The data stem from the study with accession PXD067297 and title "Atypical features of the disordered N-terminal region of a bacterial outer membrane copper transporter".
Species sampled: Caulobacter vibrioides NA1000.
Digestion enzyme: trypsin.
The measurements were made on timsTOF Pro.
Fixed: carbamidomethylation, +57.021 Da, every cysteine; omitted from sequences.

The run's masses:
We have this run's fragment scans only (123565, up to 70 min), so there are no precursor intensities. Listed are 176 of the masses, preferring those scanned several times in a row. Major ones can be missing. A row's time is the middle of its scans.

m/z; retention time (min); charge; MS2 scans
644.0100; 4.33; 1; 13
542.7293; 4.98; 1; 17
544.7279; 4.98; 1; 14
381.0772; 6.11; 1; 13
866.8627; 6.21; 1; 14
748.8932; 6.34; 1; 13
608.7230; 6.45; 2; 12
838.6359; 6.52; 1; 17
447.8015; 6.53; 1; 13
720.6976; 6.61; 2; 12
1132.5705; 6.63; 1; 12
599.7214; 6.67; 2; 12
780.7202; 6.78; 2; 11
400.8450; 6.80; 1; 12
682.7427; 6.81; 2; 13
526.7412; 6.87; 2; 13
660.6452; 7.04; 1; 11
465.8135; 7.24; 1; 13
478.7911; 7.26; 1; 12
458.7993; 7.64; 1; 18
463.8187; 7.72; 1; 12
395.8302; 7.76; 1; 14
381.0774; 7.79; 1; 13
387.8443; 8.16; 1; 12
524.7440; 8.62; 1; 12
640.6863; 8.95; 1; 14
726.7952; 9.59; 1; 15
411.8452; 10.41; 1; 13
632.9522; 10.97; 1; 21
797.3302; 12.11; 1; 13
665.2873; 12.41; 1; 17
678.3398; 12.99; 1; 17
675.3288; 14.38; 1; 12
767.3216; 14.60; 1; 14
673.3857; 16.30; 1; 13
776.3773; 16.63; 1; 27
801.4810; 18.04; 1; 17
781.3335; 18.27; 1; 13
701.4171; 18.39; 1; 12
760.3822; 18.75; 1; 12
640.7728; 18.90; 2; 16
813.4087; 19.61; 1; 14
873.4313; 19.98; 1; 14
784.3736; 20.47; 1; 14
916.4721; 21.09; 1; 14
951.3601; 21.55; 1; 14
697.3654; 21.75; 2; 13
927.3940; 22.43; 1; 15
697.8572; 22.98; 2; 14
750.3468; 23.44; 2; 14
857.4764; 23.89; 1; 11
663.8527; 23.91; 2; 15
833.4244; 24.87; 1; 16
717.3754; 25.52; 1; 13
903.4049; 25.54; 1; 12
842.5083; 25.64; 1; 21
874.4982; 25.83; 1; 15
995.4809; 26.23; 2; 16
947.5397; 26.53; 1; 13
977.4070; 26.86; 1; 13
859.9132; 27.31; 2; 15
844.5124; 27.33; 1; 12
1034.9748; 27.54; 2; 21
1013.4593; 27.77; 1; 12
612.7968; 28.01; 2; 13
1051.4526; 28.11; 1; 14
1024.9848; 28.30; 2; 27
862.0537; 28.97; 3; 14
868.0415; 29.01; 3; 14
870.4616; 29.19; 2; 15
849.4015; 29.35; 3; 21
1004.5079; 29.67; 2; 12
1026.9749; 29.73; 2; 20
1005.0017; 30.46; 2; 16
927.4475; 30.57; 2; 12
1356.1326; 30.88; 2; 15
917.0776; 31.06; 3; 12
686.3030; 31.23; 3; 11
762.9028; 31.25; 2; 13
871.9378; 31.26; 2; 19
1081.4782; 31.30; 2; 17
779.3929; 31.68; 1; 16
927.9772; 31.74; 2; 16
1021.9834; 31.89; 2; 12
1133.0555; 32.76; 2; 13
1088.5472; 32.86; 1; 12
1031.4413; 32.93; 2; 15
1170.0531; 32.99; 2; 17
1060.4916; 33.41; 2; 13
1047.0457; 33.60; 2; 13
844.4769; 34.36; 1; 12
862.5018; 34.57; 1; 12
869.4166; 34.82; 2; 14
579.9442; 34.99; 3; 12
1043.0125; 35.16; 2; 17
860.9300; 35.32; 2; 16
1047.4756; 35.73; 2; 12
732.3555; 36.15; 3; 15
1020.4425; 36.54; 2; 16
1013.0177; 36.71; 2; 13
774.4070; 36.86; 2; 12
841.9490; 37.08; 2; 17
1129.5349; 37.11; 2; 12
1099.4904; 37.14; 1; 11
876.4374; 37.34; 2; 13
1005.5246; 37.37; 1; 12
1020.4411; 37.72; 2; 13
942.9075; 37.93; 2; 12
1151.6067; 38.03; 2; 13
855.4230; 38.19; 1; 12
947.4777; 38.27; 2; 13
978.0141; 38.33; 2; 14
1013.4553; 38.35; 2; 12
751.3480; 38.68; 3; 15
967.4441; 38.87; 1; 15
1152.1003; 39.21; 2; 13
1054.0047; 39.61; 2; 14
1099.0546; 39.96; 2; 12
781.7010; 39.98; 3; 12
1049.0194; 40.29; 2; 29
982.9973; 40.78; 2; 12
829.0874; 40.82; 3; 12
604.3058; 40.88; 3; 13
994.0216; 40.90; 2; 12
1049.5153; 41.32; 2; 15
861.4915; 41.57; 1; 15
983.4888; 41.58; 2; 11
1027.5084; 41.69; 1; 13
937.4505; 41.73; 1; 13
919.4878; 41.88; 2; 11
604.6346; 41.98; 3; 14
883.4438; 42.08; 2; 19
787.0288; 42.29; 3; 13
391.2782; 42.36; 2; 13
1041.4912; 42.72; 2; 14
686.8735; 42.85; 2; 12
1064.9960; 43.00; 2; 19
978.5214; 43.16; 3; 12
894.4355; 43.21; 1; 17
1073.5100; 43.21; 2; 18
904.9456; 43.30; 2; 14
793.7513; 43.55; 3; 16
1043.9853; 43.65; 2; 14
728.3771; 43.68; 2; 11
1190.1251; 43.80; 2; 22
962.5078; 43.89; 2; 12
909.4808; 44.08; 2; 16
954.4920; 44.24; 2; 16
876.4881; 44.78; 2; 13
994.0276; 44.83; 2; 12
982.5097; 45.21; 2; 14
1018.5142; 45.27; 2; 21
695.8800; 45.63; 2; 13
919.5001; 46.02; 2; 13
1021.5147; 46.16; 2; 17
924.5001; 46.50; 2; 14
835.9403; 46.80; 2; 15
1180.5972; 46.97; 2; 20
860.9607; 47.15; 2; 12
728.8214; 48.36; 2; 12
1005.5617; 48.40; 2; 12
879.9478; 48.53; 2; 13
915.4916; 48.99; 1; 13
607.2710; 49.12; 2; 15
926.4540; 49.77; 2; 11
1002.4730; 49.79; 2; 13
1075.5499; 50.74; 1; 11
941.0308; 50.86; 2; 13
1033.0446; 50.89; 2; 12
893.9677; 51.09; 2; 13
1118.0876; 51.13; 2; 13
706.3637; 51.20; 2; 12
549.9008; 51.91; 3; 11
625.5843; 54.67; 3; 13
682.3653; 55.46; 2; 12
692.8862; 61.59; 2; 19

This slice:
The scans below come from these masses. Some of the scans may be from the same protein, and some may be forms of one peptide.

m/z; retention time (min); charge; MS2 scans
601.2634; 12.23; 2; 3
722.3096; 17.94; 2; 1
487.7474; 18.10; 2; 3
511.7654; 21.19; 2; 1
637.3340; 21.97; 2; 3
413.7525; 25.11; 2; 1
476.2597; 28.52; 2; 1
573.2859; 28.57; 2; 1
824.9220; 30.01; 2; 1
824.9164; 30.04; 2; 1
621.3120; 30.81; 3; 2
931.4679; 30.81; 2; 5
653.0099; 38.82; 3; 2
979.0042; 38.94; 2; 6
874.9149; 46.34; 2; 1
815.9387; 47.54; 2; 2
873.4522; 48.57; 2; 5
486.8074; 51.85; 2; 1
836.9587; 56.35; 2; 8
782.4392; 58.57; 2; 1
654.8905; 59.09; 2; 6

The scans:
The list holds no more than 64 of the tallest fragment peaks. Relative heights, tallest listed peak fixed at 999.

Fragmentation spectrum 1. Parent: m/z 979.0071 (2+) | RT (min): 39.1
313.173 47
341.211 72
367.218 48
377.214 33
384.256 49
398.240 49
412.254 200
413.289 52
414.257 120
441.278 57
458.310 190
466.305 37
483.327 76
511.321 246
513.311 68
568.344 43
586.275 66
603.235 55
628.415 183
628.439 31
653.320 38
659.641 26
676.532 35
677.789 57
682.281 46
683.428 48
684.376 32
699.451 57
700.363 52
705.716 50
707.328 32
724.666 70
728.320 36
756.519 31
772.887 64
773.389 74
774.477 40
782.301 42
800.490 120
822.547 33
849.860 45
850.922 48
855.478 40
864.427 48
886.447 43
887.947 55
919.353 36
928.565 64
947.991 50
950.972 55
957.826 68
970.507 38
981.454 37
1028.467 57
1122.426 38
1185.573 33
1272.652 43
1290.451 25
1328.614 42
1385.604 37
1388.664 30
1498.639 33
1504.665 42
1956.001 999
ID: ALAGVTGDNDDQTAGIAIVR [0.90]
Source protein: a variant or close relative of Chaperonin GroEL (groEL, B8H163)
Fragment annotation: 458.310 is y_4, 628.415 is y_6 +GI, 699.451 is y_7 +A, 800.490 is y_8 +T, 928.565 is y_9 +Q, 1272.652 is y_12 +NDD, 773.389 is y_15^2 +TGD, 412.254 is b_5, 513.311 is b_6 +T, 441.278 is y_4-NH3, 970.507 is p-NH3^2

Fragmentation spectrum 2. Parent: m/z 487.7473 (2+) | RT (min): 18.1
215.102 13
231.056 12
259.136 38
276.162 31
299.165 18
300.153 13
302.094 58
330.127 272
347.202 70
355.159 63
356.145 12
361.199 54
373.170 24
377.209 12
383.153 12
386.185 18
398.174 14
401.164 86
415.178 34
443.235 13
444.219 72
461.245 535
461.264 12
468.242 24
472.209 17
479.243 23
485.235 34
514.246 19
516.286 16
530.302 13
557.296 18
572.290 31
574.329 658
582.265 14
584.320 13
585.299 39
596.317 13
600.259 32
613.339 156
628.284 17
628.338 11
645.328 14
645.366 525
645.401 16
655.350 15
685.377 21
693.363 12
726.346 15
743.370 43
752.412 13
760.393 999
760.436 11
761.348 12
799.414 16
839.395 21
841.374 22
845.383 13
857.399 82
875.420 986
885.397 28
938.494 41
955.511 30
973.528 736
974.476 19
ID: VDDALNATR [0.99]
Source protein: Chaperonin GroEL (groEL, B8H163)
Fragment annotation: 276.162 is y_2 +TR, 347.202 is y_3 +A, 461.245 is y_4 +N, 574.329 is y_5 +L, 645.366 is y_6 +A, 760.393 is y_7 +D, 875.420 is y_8 +D, 215.102 is b_2 +VD, 330.127 is b_3 +D, 401.164 is b_4 +A, 514.246 is b_5 +L, 628.284 is b_6 +N, 259.136 is y_2-NH3, 443.235 is y_4-H2O, 444.219 is y_4-NH3, 557.296 is y_5-NH3, 628.338 is y_6-NH3, 743.370 is y_7-NH3, 857.399 is y_8-H2O, 383.153 is b_4-H2O, 373.170 is a_4, 300.153 is DAL internal, 302.094 is DDA internal, 415.178 is DDAL internal

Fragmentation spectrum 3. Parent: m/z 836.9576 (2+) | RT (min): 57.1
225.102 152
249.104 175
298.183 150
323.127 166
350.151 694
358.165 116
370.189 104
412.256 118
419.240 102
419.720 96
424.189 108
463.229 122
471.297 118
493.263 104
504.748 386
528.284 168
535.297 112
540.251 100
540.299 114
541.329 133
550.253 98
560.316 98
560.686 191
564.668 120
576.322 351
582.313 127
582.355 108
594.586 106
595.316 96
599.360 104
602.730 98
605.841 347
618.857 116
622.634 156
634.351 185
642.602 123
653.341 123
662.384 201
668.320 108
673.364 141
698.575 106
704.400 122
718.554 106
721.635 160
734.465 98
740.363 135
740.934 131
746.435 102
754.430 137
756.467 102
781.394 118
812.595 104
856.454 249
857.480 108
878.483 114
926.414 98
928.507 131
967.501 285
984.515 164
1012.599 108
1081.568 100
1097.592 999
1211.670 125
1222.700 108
ID: TALQNAASVAGLLITTE [0.80]
Source protein: Chaperonin GroEL (groEL, B8H163), if the peptide is right
Fragment annotation: 249.104 is y_2 +TE, 350.151 is y_3 +T, 576.322 is y_5 +LI, 746.435 is y_7 +GL, 528.284 is b_5, 856.454 is b_9, 984.515 is b_11 +AG, 1097.592 is b_12 +L, 740.363 is b_8-NH3, 967.501 is b_11-NH3

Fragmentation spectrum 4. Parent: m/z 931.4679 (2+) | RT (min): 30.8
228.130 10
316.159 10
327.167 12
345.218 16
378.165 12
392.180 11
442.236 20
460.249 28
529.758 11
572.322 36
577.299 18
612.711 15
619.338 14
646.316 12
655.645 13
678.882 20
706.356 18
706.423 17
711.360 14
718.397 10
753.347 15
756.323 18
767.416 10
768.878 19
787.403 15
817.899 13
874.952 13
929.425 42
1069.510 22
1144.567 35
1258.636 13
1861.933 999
ID: AGVVDYLSKPADADDVAR [0.90]
Source protein: Two-component receiver protein SpdR (spdR, A0A0H3C6B9)
Fragment annotation: 345.218 is y_3 +VAR, 460.249 is y_4 +D, 646.316 is y_6 +AD, 929.425 is y_9 +PAD, 1144.567 is y_11 +SK, 817.899 is y_15^2, 442.236 is b_5, 787.403 is b_8-H2O

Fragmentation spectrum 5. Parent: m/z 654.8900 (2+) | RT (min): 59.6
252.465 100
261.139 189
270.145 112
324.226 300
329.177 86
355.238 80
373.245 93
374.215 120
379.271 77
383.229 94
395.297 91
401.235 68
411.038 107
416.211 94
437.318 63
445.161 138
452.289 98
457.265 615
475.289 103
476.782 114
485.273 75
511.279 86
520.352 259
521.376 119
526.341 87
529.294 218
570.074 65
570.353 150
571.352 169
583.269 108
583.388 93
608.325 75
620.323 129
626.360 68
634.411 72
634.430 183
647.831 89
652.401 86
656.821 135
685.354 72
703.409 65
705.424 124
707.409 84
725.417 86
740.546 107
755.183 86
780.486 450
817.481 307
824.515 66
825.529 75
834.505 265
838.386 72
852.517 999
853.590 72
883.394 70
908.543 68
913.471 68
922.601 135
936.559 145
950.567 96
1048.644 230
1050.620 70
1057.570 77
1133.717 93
ID: LSSLQPLLPVLE [0.99]
Source protein: Chaperonin GroEL (groEL, B8H163)
Fragment annotation: 261.139 is y_2 +LE, 457.265 is y_4 +PV, 570.353 is y_5 +L, 780.486 is y_7 +PL, 908.543 is y_8 +Q, 401.235 is b_4, 529.294 is b_5 +Q, 626.360 is b_6 +P, 852.517 is b_8 +LL, 1048.644 is b_10 +PV, 270.145 is b_3-H2O, 383.229 is b_4-H2O, 511.279 is b_5-H2O, 834.505 is b_8-H2O, 373.245 is a_4, 324.226 is PLL internal, 416.211 is SSLQ internal, 452.289 is LQPL internal, 520.352 is PLLPV internal

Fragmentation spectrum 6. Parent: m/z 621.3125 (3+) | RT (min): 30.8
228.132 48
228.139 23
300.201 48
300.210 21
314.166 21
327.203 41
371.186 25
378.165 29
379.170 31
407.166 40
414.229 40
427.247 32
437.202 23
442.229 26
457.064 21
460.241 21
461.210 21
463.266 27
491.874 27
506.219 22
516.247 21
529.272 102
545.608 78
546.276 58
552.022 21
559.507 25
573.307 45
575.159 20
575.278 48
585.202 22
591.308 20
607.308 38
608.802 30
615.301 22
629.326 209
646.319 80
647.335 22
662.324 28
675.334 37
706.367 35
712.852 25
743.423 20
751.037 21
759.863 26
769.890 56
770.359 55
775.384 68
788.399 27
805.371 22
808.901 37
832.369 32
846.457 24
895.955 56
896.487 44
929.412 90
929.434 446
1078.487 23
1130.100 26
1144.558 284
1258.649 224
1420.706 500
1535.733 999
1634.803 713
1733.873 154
The same neutral mass as scan 4, at another charge and at about the same time. Shared peaks include that scan's b_5, y_6, y_9 and y_11.
ID: AGVVDYLSKPADADDVAR [0.99]
Source protein: Two-component receiver protein SpdR (spdR, A0A0H3C6B9)
Fragment annotation: 575.278 is y_5, 646.319 is y_6 +A, 929.434 is y_9 +PAD, 529.272 is y_10^2 +K, 1144.558 is y_11 +S, 629.326 is y_12^2 +L, 1420.706 is y_13 +Y, 1535.733 is y_14 +D, 1634.803 is y_15 +V, 545.608 is y_15^3, 1733.873 is y_16 +V, 895.955 is y_17^2 +G, 228.132 is b_3 +AGV, 327.203 is b_4 +V, 442.229 is b_5 +D, 808.901 is b_16^2, 759.863 is y_14-NH3^2, 378.165 is VDY internal

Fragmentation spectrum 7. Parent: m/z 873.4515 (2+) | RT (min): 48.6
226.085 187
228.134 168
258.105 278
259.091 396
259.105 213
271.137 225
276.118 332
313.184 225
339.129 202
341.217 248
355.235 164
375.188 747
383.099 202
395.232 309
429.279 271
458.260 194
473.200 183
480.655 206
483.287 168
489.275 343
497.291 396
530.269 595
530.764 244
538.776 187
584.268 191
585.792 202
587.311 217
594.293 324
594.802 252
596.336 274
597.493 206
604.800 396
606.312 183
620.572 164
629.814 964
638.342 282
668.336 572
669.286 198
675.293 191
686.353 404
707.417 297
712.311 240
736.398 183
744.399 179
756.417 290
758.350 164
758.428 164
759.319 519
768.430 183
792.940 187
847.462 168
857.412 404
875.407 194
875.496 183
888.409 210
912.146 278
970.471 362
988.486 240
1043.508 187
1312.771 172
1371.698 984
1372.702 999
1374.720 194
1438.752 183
ID: AGDGTTTATVLAQAIVQE [0.90]
Source protein: Chaperonin GroEL (groEL, B8H163)
Fragment annotation: 276.118 is y_2 +QE, 375.188 is y_3 +V, 675.293 is b_8, 875.407 is b_10 +TV, 988.486 is b_11 +L, 1371.698 is b_15, 258.105 is y_2-H2O, 259.091 is y_2-NH3, 226.085 is b_3-H2O, 857.412 is b_10-H2O, 970.471 is b_11-H2O, 271.137 is AQA internal, 313.184 is LAQ internal, 341.217 is IVQ internal, 1372.702 is b_15 isotope

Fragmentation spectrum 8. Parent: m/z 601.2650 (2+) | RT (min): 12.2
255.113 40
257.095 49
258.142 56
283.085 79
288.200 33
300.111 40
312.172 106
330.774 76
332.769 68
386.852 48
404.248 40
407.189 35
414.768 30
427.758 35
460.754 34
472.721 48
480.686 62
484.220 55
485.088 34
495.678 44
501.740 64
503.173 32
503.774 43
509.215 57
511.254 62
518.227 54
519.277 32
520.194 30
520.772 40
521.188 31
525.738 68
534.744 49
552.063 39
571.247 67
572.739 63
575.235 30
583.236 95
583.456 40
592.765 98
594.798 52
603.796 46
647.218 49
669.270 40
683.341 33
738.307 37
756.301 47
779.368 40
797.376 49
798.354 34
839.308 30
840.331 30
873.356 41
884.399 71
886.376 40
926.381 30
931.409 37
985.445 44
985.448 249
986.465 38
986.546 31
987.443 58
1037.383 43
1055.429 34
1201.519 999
ID: DTTSDYDKEK [0.99]
Source protein: Chaperonin GroEL (groEL, B8H163)
Fragment annotation: 404.248 is y_3 +KEK, 519.277 is y_4 +D, 797.376 is y_6 +DY, 884.399 is y_7 +S, 985.448 is y_8 +T, 520.194 is b_5, 926.381 is b_8 +YDK, 1055.429 is b_9 +E, 258.142 is y_2-H2O, 779.368 is y_6-H2O, 484.220 is y_8-H2O^2, 534.744 is y_9-H2O^2, 1201.519 is p

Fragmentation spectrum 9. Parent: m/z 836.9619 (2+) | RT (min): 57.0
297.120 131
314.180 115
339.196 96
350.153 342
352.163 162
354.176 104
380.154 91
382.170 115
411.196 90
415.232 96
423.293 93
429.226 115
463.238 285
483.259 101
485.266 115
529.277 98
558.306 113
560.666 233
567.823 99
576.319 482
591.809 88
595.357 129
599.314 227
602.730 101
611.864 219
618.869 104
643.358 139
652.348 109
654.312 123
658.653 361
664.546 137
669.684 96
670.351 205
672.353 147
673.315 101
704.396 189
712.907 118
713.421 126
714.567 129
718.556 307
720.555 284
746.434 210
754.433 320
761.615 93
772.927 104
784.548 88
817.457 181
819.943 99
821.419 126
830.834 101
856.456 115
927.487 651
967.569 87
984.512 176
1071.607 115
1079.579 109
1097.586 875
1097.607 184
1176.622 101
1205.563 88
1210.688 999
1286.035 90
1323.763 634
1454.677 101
ID: TALQNAASVAGLLITTE [0.99]
Source protein: Chaperonin GroEL (groEL, B8H163)
Fragment annotation: 350.153 is y_3 +TTE, 463.238 is y_4 +I, 576.319 is y_5 +L, 746.434 is y_7 +GL, 817.457 is y_8 +A, 599.314 is b_6, 670.351 is b_7 +A, 856.456 is b_9 +SV, 927.487 is b_10 +A, 984.512 is b_11 +G, 1097.586 is b_12 +L, 1210.688 is b_13 +L, 1323.763 is b_14 +I, 558.306 is y_5-H2O, 652.348 is b_7-H2O, 1079.579 is b_12-H2O

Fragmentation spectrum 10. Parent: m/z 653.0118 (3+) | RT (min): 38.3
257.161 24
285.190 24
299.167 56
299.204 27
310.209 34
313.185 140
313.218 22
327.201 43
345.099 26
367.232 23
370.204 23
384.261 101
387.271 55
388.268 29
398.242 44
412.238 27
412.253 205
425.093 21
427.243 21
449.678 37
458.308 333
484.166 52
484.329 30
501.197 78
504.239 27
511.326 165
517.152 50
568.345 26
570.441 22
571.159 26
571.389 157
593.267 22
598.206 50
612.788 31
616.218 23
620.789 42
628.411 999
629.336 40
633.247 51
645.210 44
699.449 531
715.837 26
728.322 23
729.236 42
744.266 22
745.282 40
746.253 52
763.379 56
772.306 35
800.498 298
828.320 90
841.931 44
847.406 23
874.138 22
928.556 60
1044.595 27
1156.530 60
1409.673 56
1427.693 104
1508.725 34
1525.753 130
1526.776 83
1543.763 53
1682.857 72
The same neutral mass as scan 1, at another charge. The peaks in common include scan 1's b_5, y_4, y_6, y_7, y_8 and y_9.
ID: ALAGVTGDNDDQTAGIAIVR [0.90]
Source protein: a variant or close relative of Chaperonin GroEL (groEL, B8H163)
Fragment annotation: 387.271 is y_3 +IVR, 458.308 is y_4 +A, 571.389 is y_5 +I, 628.411 is y_6 +G, 699.449 is y_7 +A, 800.498 is y_8 +T, 928.556 is y_9 +Q, 313.185 is b_4, 412.253 is b_5 +V, 257.161 is y_2-NH3, 285.190 is a_4, 384.261 is a_5

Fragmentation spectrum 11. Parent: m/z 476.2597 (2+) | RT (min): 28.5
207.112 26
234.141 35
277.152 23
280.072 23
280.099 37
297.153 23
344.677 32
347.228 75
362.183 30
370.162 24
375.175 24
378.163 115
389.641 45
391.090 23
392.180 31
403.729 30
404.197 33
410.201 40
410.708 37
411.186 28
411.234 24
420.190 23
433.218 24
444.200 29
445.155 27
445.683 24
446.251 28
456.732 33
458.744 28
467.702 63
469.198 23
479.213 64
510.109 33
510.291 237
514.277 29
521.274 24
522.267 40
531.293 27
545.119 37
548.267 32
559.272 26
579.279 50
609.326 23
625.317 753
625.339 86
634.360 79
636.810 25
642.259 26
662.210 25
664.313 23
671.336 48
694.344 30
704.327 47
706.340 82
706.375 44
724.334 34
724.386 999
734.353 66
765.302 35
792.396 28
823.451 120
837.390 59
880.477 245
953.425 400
Relative to scan 6, this peptide measures about 910.41 Da lighter. Moved by the same mass: that scan's y_11 to 234.141 (y_2 here), y_13 to 510.291 (y_4 here), y_14 to 625.317 (y_5 here), y_15 to 724.386 (y_6 here), y_16 to 823.451 (y_7 here).
ID: AGVVDYLSK [0.99]
Source protein: Two-component receiver protein SpdR (spdR, A0A0H3C6B9)
Fragment annotation: 234.141 is y_2 +SK, 347.228 is y_3 +L, 510.291 is y_4 +Y, 625.317 is y_5 +D, 724.386 is y_6 +V, 823.451 is y_7 +V, 880.477 is y_8 +G, 706.375 is y_6-H2O, 277.152 is YL internal, 378.163 is VDY internal, 392.180 is DYL internal, 479.213 is DYLS internal

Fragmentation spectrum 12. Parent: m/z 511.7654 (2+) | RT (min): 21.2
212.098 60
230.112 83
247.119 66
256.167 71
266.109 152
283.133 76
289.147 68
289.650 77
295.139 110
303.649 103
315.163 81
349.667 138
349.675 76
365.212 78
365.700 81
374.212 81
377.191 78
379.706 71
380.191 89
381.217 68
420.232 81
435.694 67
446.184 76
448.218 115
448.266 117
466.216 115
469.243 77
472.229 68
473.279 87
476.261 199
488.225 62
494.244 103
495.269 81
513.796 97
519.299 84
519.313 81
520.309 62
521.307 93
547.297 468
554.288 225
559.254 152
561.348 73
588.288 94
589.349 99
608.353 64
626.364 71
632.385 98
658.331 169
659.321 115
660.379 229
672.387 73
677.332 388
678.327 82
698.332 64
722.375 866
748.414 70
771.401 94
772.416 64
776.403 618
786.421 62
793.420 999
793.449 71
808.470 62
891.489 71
ID: TQAPAHAVLD [0.99]
Source protein: Two-component receiver protein SpdR (spdR, A0A0H3C6B9)
Fragment annotation: 554.288 is y_5, 722.375 is y_7 +PA, 793.420 is y_8 +A, 230.112 is b_2 +TQ, 469.243 is b_5 +APA, 303.649 is b_6^2 +H, 677.332 is b_7 +A, 776.403 is b_8 +V, 212.098 is b_2-H2O, 283.133 is b_3-H2O, 380.191 is b_4-H2O, 588.288 is b_6-H2O, 295.139 is b_6-NH3^2, 659.321 is b_7-H2O, 379.706 is b_8-H2O^2, 377.191 is APAH internal, 476.261 is PAHAV internal

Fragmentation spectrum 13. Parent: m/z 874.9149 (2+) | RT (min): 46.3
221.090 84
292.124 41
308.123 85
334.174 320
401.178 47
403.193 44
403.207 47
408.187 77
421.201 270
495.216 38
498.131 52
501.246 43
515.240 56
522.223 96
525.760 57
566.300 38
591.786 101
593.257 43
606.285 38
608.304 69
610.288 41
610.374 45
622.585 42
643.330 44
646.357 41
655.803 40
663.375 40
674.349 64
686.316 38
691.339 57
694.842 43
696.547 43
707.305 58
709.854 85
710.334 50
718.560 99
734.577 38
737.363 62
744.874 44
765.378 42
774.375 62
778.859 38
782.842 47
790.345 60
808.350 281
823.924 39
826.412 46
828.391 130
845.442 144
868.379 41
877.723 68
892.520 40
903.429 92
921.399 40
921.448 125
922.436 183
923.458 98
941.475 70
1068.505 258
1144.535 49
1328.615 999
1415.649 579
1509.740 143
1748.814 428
ID: GYLSPYFITNADKME [0.99]
Source protein: Chaperonin GroEL (groEL, B8H163)
Fragment annotation: 522.223 is y_4, 593.257 is y_5 +A, 707.305 is y_6 +N, 808.350 is y_7 +T, 921.448 is y_8 +I, 1068.505 is y_9 +F, 1328.615 is y_11 +PY, 1415.649 is y_12 +S, 221.090 is b_2 +GY, 334.174 is b_3 +L, 421.201 is b_4 +S, 828.391 is b_7 +PYF, 941.475 is b_8 +I, 790.345 is y_7-H2O, 903.429 is y_8-H2O, 525.760 is y_9-H2O^2, 655.803 is y_11-H2O^2, 403.193 is b_4-H2O, 923.458 is b_8-H2O, 1748.814 is p

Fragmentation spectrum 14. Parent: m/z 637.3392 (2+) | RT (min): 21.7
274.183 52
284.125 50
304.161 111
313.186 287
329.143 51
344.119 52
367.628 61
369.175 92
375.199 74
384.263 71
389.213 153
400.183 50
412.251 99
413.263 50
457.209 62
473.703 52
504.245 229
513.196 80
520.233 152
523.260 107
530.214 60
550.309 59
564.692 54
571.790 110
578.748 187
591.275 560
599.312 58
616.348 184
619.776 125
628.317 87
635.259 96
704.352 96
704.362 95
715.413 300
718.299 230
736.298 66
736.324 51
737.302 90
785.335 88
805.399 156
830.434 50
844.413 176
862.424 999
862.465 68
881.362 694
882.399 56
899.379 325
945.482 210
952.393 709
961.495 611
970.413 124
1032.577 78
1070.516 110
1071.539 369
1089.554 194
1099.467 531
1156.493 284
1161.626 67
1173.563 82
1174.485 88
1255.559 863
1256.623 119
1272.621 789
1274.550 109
ID: IAQVGTISANGDK [0.99]
Source protein: Chaperonin GroEL (groEL, B8H163)
Fragment annotation: 504.245 is y_5, 591.275 is y_6 +S, 704.362 is y_7 +I, 805.399 is y_8 +T, 862.424 is y_9 +G, 961.495 is y_10 +V, 1089.554 is y_11 +Q, 313.186 is b_3 +IAQ, 412.251 is b_4 +V, 844.413 is y_9-H2O, 1071.539 is y_11-H2O, 571.790 is y_12-H2O^2, 384.263 is a_4

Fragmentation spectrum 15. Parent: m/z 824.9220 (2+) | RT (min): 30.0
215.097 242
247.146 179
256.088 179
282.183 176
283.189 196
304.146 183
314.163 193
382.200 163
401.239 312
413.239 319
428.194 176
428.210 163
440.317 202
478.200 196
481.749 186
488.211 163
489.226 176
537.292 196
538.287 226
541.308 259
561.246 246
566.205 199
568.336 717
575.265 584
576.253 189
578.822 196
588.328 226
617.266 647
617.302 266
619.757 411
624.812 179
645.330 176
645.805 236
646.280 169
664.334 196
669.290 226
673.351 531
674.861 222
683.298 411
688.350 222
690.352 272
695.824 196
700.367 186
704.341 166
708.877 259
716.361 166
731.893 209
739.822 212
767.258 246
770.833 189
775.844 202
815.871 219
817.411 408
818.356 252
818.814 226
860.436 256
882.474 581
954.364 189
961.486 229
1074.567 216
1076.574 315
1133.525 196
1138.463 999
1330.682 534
ID: unassigned

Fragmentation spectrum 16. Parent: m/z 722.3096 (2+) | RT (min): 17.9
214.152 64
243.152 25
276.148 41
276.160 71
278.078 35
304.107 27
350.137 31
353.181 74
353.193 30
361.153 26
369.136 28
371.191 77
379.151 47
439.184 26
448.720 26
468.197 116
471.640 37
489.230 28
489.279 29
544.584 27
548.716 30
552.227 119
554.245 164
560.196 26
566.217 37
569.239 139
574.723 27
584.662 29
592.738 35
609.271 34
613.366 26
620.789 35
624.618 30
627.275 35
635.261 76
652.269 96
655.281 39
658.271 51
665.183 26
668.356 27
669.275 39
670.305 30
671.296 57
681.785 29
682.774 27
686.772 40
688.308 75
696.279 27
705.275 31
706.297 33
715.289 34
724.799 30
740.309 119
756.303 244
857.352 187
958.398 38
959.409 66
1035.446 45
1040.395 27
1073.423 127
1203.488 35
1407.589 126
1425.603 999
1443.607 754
ID: QIEDTTSDYDKE [0.99]
Source protein: Chaperonin GroEL (groEL, B8H163)
Fragment annotation: 276.160 is y_2 +KE, 554.245 is y_4 +YD, 669.275 is y_5 +D, 756.303 is y_6 +S, 857.352 is y_7 +T, 958.398 is y_8 +T, 1073.423 is y_9 +D, 658.271 is y_11^2 +IE, 371.191 is b_3 +QIE, 688.308 is b_6 +DTT, 592.738 is y_10-H2O^2, 353.181 is b_3-H2O, 670.305 is b_6-H2O, 671.296 is b_6-NH3, 214.152 is a_2, 1443.607 is p

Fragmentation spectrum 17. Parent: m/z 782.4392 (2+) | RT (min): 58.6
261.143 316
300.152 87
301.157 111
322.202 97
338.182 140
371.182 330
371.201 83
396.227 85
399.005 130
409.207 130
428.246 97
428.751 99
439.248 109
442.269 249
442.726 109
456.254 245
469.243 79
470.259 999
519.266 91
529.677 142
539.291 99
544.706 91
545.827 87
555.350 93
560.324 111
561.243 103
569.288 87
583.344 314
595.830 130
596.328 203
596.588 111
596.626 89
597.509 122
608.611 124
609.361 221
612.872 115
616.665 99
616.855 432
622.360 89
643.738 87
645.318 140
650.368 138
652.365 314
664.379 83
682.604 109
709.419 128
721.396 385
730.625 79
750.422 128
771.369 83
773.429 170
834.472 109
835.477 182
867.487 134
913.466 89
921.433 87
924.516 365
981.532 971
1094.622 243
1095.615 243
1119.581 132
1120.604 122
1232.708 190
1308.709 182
ID: ALADVLGGTLHALALE [0.90]
Source protein: BolA-related transcriptional regulator (CCNA_02589, A0A0H3CCI0)
Fragment annotation: 261.143 is y_2 +LE, 867.487 is y_8, 924.516 is y_9 +G, 981.532 is y_10 +G, 1094.622 is y_11 +L, 1308.709 is y_13 +DV, 470.259 is b_5, 583.344 is b_6 +L, 1232.708 is b_13, 616.855 is b_13^2, 652.365 is b_14^2 +A, 622.360 is b_7-H2O, 555.350 is a_6, 773.429 is p-H2O^2, 300.152 is LAD internal

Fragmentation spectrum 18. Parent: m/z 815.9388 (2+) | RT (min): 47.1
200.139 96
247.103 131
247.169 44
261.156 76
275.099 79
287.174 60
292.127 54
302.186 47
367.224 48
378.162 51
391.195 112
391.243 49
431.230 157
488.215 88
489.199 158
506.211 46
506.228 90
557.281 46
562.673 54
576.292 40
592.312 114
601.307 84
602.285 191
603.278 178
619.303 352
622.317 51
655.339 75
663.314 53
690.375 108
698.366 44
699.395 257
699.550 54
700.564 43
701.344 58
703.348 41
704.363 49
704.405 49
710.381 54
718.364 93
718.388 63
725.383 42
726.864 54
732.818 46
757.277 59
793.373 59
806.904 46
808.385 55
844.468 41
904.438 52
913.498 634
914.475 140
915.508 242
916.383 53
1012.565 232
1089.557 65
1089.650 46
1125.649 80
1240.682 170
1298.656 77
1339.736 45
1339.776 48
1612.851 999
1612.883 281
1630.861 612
ID: QYVDLVVDGVIDPAK [0.90]
Source protein: Chaperonin GroEL (groEL, B8H163)
Fragment annotation: 699.395 is y_7, 913.498 is y_9 +VD, 1012.565 is y_10 +V, 1125.649 is y_11 +L, 1240.682 is y_12 +D, 1339.736 is y_13 +V, 292.127 is b_2 +QY, 391.195 is b_3 +V, 506.228 is b_4 +D, 619.303 is b_5 +L, 718.388 is b_6 +V, 200.139 is y_2-H2O, 275.099 is b_2-NH3, 488.215 is b_4-H2O, 489.199 is b_4-NH3, 601.307 is b_5-H2O, 602.285 is b_5-NH3, 701.344 is b_6-NH3, 914.475 is b_8-H2O, 1298.656 is b_12-H2O, 1630.861 is p, 378.162 is YVD internal

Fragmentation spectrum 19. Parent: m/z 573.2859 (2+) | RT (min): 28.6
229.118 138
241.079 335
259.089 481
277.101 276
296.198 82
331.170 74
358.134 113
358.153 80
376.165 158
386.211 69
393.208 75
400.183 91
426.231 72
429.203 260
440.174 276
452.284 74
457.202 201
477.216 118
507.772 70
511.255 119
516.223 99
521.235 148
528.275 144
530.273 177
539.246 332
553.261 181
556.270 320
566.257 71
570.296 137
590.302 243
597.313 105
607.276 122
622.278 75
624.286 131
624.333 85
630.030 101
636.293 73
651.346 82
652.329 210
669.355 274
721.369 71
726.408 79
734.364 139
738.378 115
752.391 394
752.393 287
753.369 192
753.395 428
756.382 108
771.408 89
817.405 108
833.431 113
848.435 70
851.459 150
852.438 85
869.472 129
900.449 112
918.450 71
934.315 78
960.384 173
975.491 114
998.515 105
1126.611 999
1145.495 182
ID: VGNEGVITVEE [0.99]
Source protein: Chaperonin GroEL (groEL, B8H163)
Fragment annotation: 277.101 is y_2 +EE, 376.165 is y_3 +V, 477.216 is y_4 +T, 590.302 is y_5 +I, 400.183 is b_4, 457.202 is b_5 +G, 556.270 is b_6 +V, 669.355 is b_7 +I, 869.472 is b_9 +TV, 998.515 is b_10 +E, 259.089 is y_2-H2O, 440.174 is b_5-NH3, 539.246 is b_6-NH3, 651.346 is b_7-H2O, 652.329 is b_7-NH3, 752.393 is b_8-H2O, 753.369 is b_8-NH3, 851.459 is b_9-H2O, 852.438 is b_9-NH3, 528.275 is a_6, 358.134 is GNEG internal

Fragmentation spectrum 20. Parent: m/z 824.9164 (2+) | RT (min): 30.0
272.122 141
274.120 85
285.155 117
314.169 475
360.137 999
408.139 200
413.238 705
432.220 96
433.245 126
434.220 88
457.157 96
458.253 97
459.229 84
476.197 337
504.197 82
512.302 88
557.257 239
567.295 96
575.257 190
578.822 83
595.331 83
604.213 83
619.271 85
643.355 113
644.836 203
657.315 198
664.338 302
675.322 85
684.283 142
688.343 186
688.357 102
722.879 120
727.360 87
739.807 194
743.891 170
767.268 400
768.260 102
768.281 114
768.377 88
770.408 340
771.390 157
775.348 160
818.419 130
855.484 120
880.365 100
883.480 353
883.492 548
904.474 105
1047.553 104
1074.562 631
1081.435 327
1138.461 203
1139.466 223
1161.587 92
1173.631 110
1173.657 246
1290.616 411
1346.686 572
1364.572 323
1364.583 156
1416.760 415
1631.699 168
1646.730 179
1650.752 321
ID: VSITKDDTTIVDGVGE [0.85]
Source protein: Chaperonin GroEL (groEL, B8H163)
Fragment annotation: 476.197 is y_5, 575.257 is y_6 +V, 688.357 is y_7 +I, 675.322 is y_13^2, 1074.562 is b_10, 1173.631 is b_11 +V, 644.836 is b_12^2 +D, 722.879 is b_14^2 +GV, 557.257 is y_6-H2O, 771.390 is y_8-H2O, 512.302 is b_5-NH3, 664.338 is b_13-H2O^2

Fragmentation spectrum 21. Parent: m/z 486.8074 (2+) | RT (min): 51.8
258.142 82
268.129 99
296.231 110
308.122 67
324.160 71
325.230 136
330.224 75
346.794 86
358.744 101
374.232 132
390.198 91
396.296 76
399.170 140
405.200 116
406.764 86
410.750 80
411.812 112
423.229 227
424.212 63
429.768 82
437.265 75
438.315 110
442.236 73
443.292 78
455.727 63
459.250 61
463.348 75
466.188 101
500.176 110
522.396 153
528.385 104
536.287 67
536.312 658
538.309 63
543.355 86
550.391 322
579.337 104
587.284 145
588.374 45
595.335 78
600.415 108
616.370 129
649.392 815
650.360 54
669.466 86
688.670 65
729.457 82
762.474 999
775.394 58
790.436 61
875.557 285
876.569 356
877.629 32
ID: PLILLFEK [0.99]
Source protein: Chaperonin GroEL (groEL, B8H163)
Fragment annotation: 423.229 is y_3 +FEK, 536.312 is y_4 +L, 649.392 is y_5 +L, 762.474 is y_6 +I, 875.557 is y_7 +L, 550.391 is b_5, 258.142 is y_2-H2O, 429.768 is y_7-NH3^2, 296.231 is a_3

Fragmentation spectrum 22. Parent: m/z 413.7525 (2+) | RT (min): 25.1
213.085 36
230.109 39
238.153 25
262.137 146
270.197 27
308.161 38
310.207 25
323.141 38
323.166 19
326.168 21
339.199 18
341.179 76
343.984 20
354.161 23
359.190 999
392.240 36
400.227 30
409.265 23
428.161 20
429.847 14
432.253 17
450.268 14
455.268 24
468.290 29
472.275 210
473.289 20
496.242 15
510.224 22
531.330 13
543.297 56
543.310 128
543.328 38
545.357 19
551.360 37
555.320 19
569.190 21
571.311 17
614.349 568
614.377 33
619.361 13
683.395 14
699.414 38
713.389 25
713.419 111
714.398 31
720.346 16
ID: LVAALPDK [0.99]
Source protein: Two-component receiver protein SpdR (spdR, A0A0H3C6B9)
Fragment annotation: 262.137 is y_2 +DK, 359.190 is y_3 +P, 472.275 is y_4 +L, 543.310 is y_5 +A, 614.349 is y_6 +A, 713.419 is y_7 +V, 341.179 is y_3-H2O, 213.085 is PD internal, 326.168 is LPD internal

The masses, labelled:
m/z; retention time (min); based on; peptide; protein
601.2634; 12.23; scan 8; DTTSDYDKEK; groEL
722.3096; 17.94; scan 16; QIEDTTSDYDKE; groEL
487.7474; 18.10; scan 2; VDDALNATR; groEL
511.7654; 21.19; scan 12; TQAPAHAVLD; spdR
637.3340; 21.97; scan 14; IAQVGTISANGDK; groEL
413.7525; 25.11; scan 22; LVAALPDK; spdR
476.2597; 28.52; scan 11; AGVVDYLSK; spdR
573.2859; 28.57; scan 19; VGNEGVITVEE; groEL
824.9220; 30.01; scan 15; unassigned; -
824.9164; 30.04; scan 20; VSITKDDTTIVDGVGE; groEL
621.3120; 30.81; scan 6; AGVVDYLSKPADADDVAR; spdR
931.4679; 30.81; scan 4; AGVVDYLSKPADADDVAR; spdR
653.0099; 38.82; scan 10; ALAGVTGDNDDQTAGIAIVR; a variant or close relative of groEL
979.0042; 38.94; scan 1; ALAGVTGDNDDQTAGIAIVR; a variant or close relative of groEL
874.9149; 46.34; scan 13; GYLSPYFITNADKME; groEL
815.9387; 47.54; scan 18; QYVDLVVDGVIDPAK; groEL
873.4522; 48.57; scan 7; AGDGTTTATVLAQAIVQE; groEL
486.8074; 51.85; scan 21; PLILLFEK; groEL
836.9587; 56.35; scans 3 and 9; TALQNAASVAGLLITTE; groEL
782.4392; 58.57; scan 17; ALADVLGGTLHALALE; BolA-related transcriptional regulator (A0A0H3CCI0)
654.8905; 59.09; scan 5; LSSLQPLLPVLE; groEL

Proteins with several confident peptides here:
- Scans 1, 2, 5, 7, 8, 9, 10, 13, 14, 16, 18, 19, 20 and 21: 13 peptides of Chaperonin GroEL (groEL, B8H163) or of its close relatives. Scan 3 may belong here too.
- Scans 4, 6, 11, 12 and 22: 4 peptides of Two-component receiver protein SpdR (spdR, A0A0H3C6B9). These scans cover residues 7-14, 55-64 and 106-123 of its 185 residues.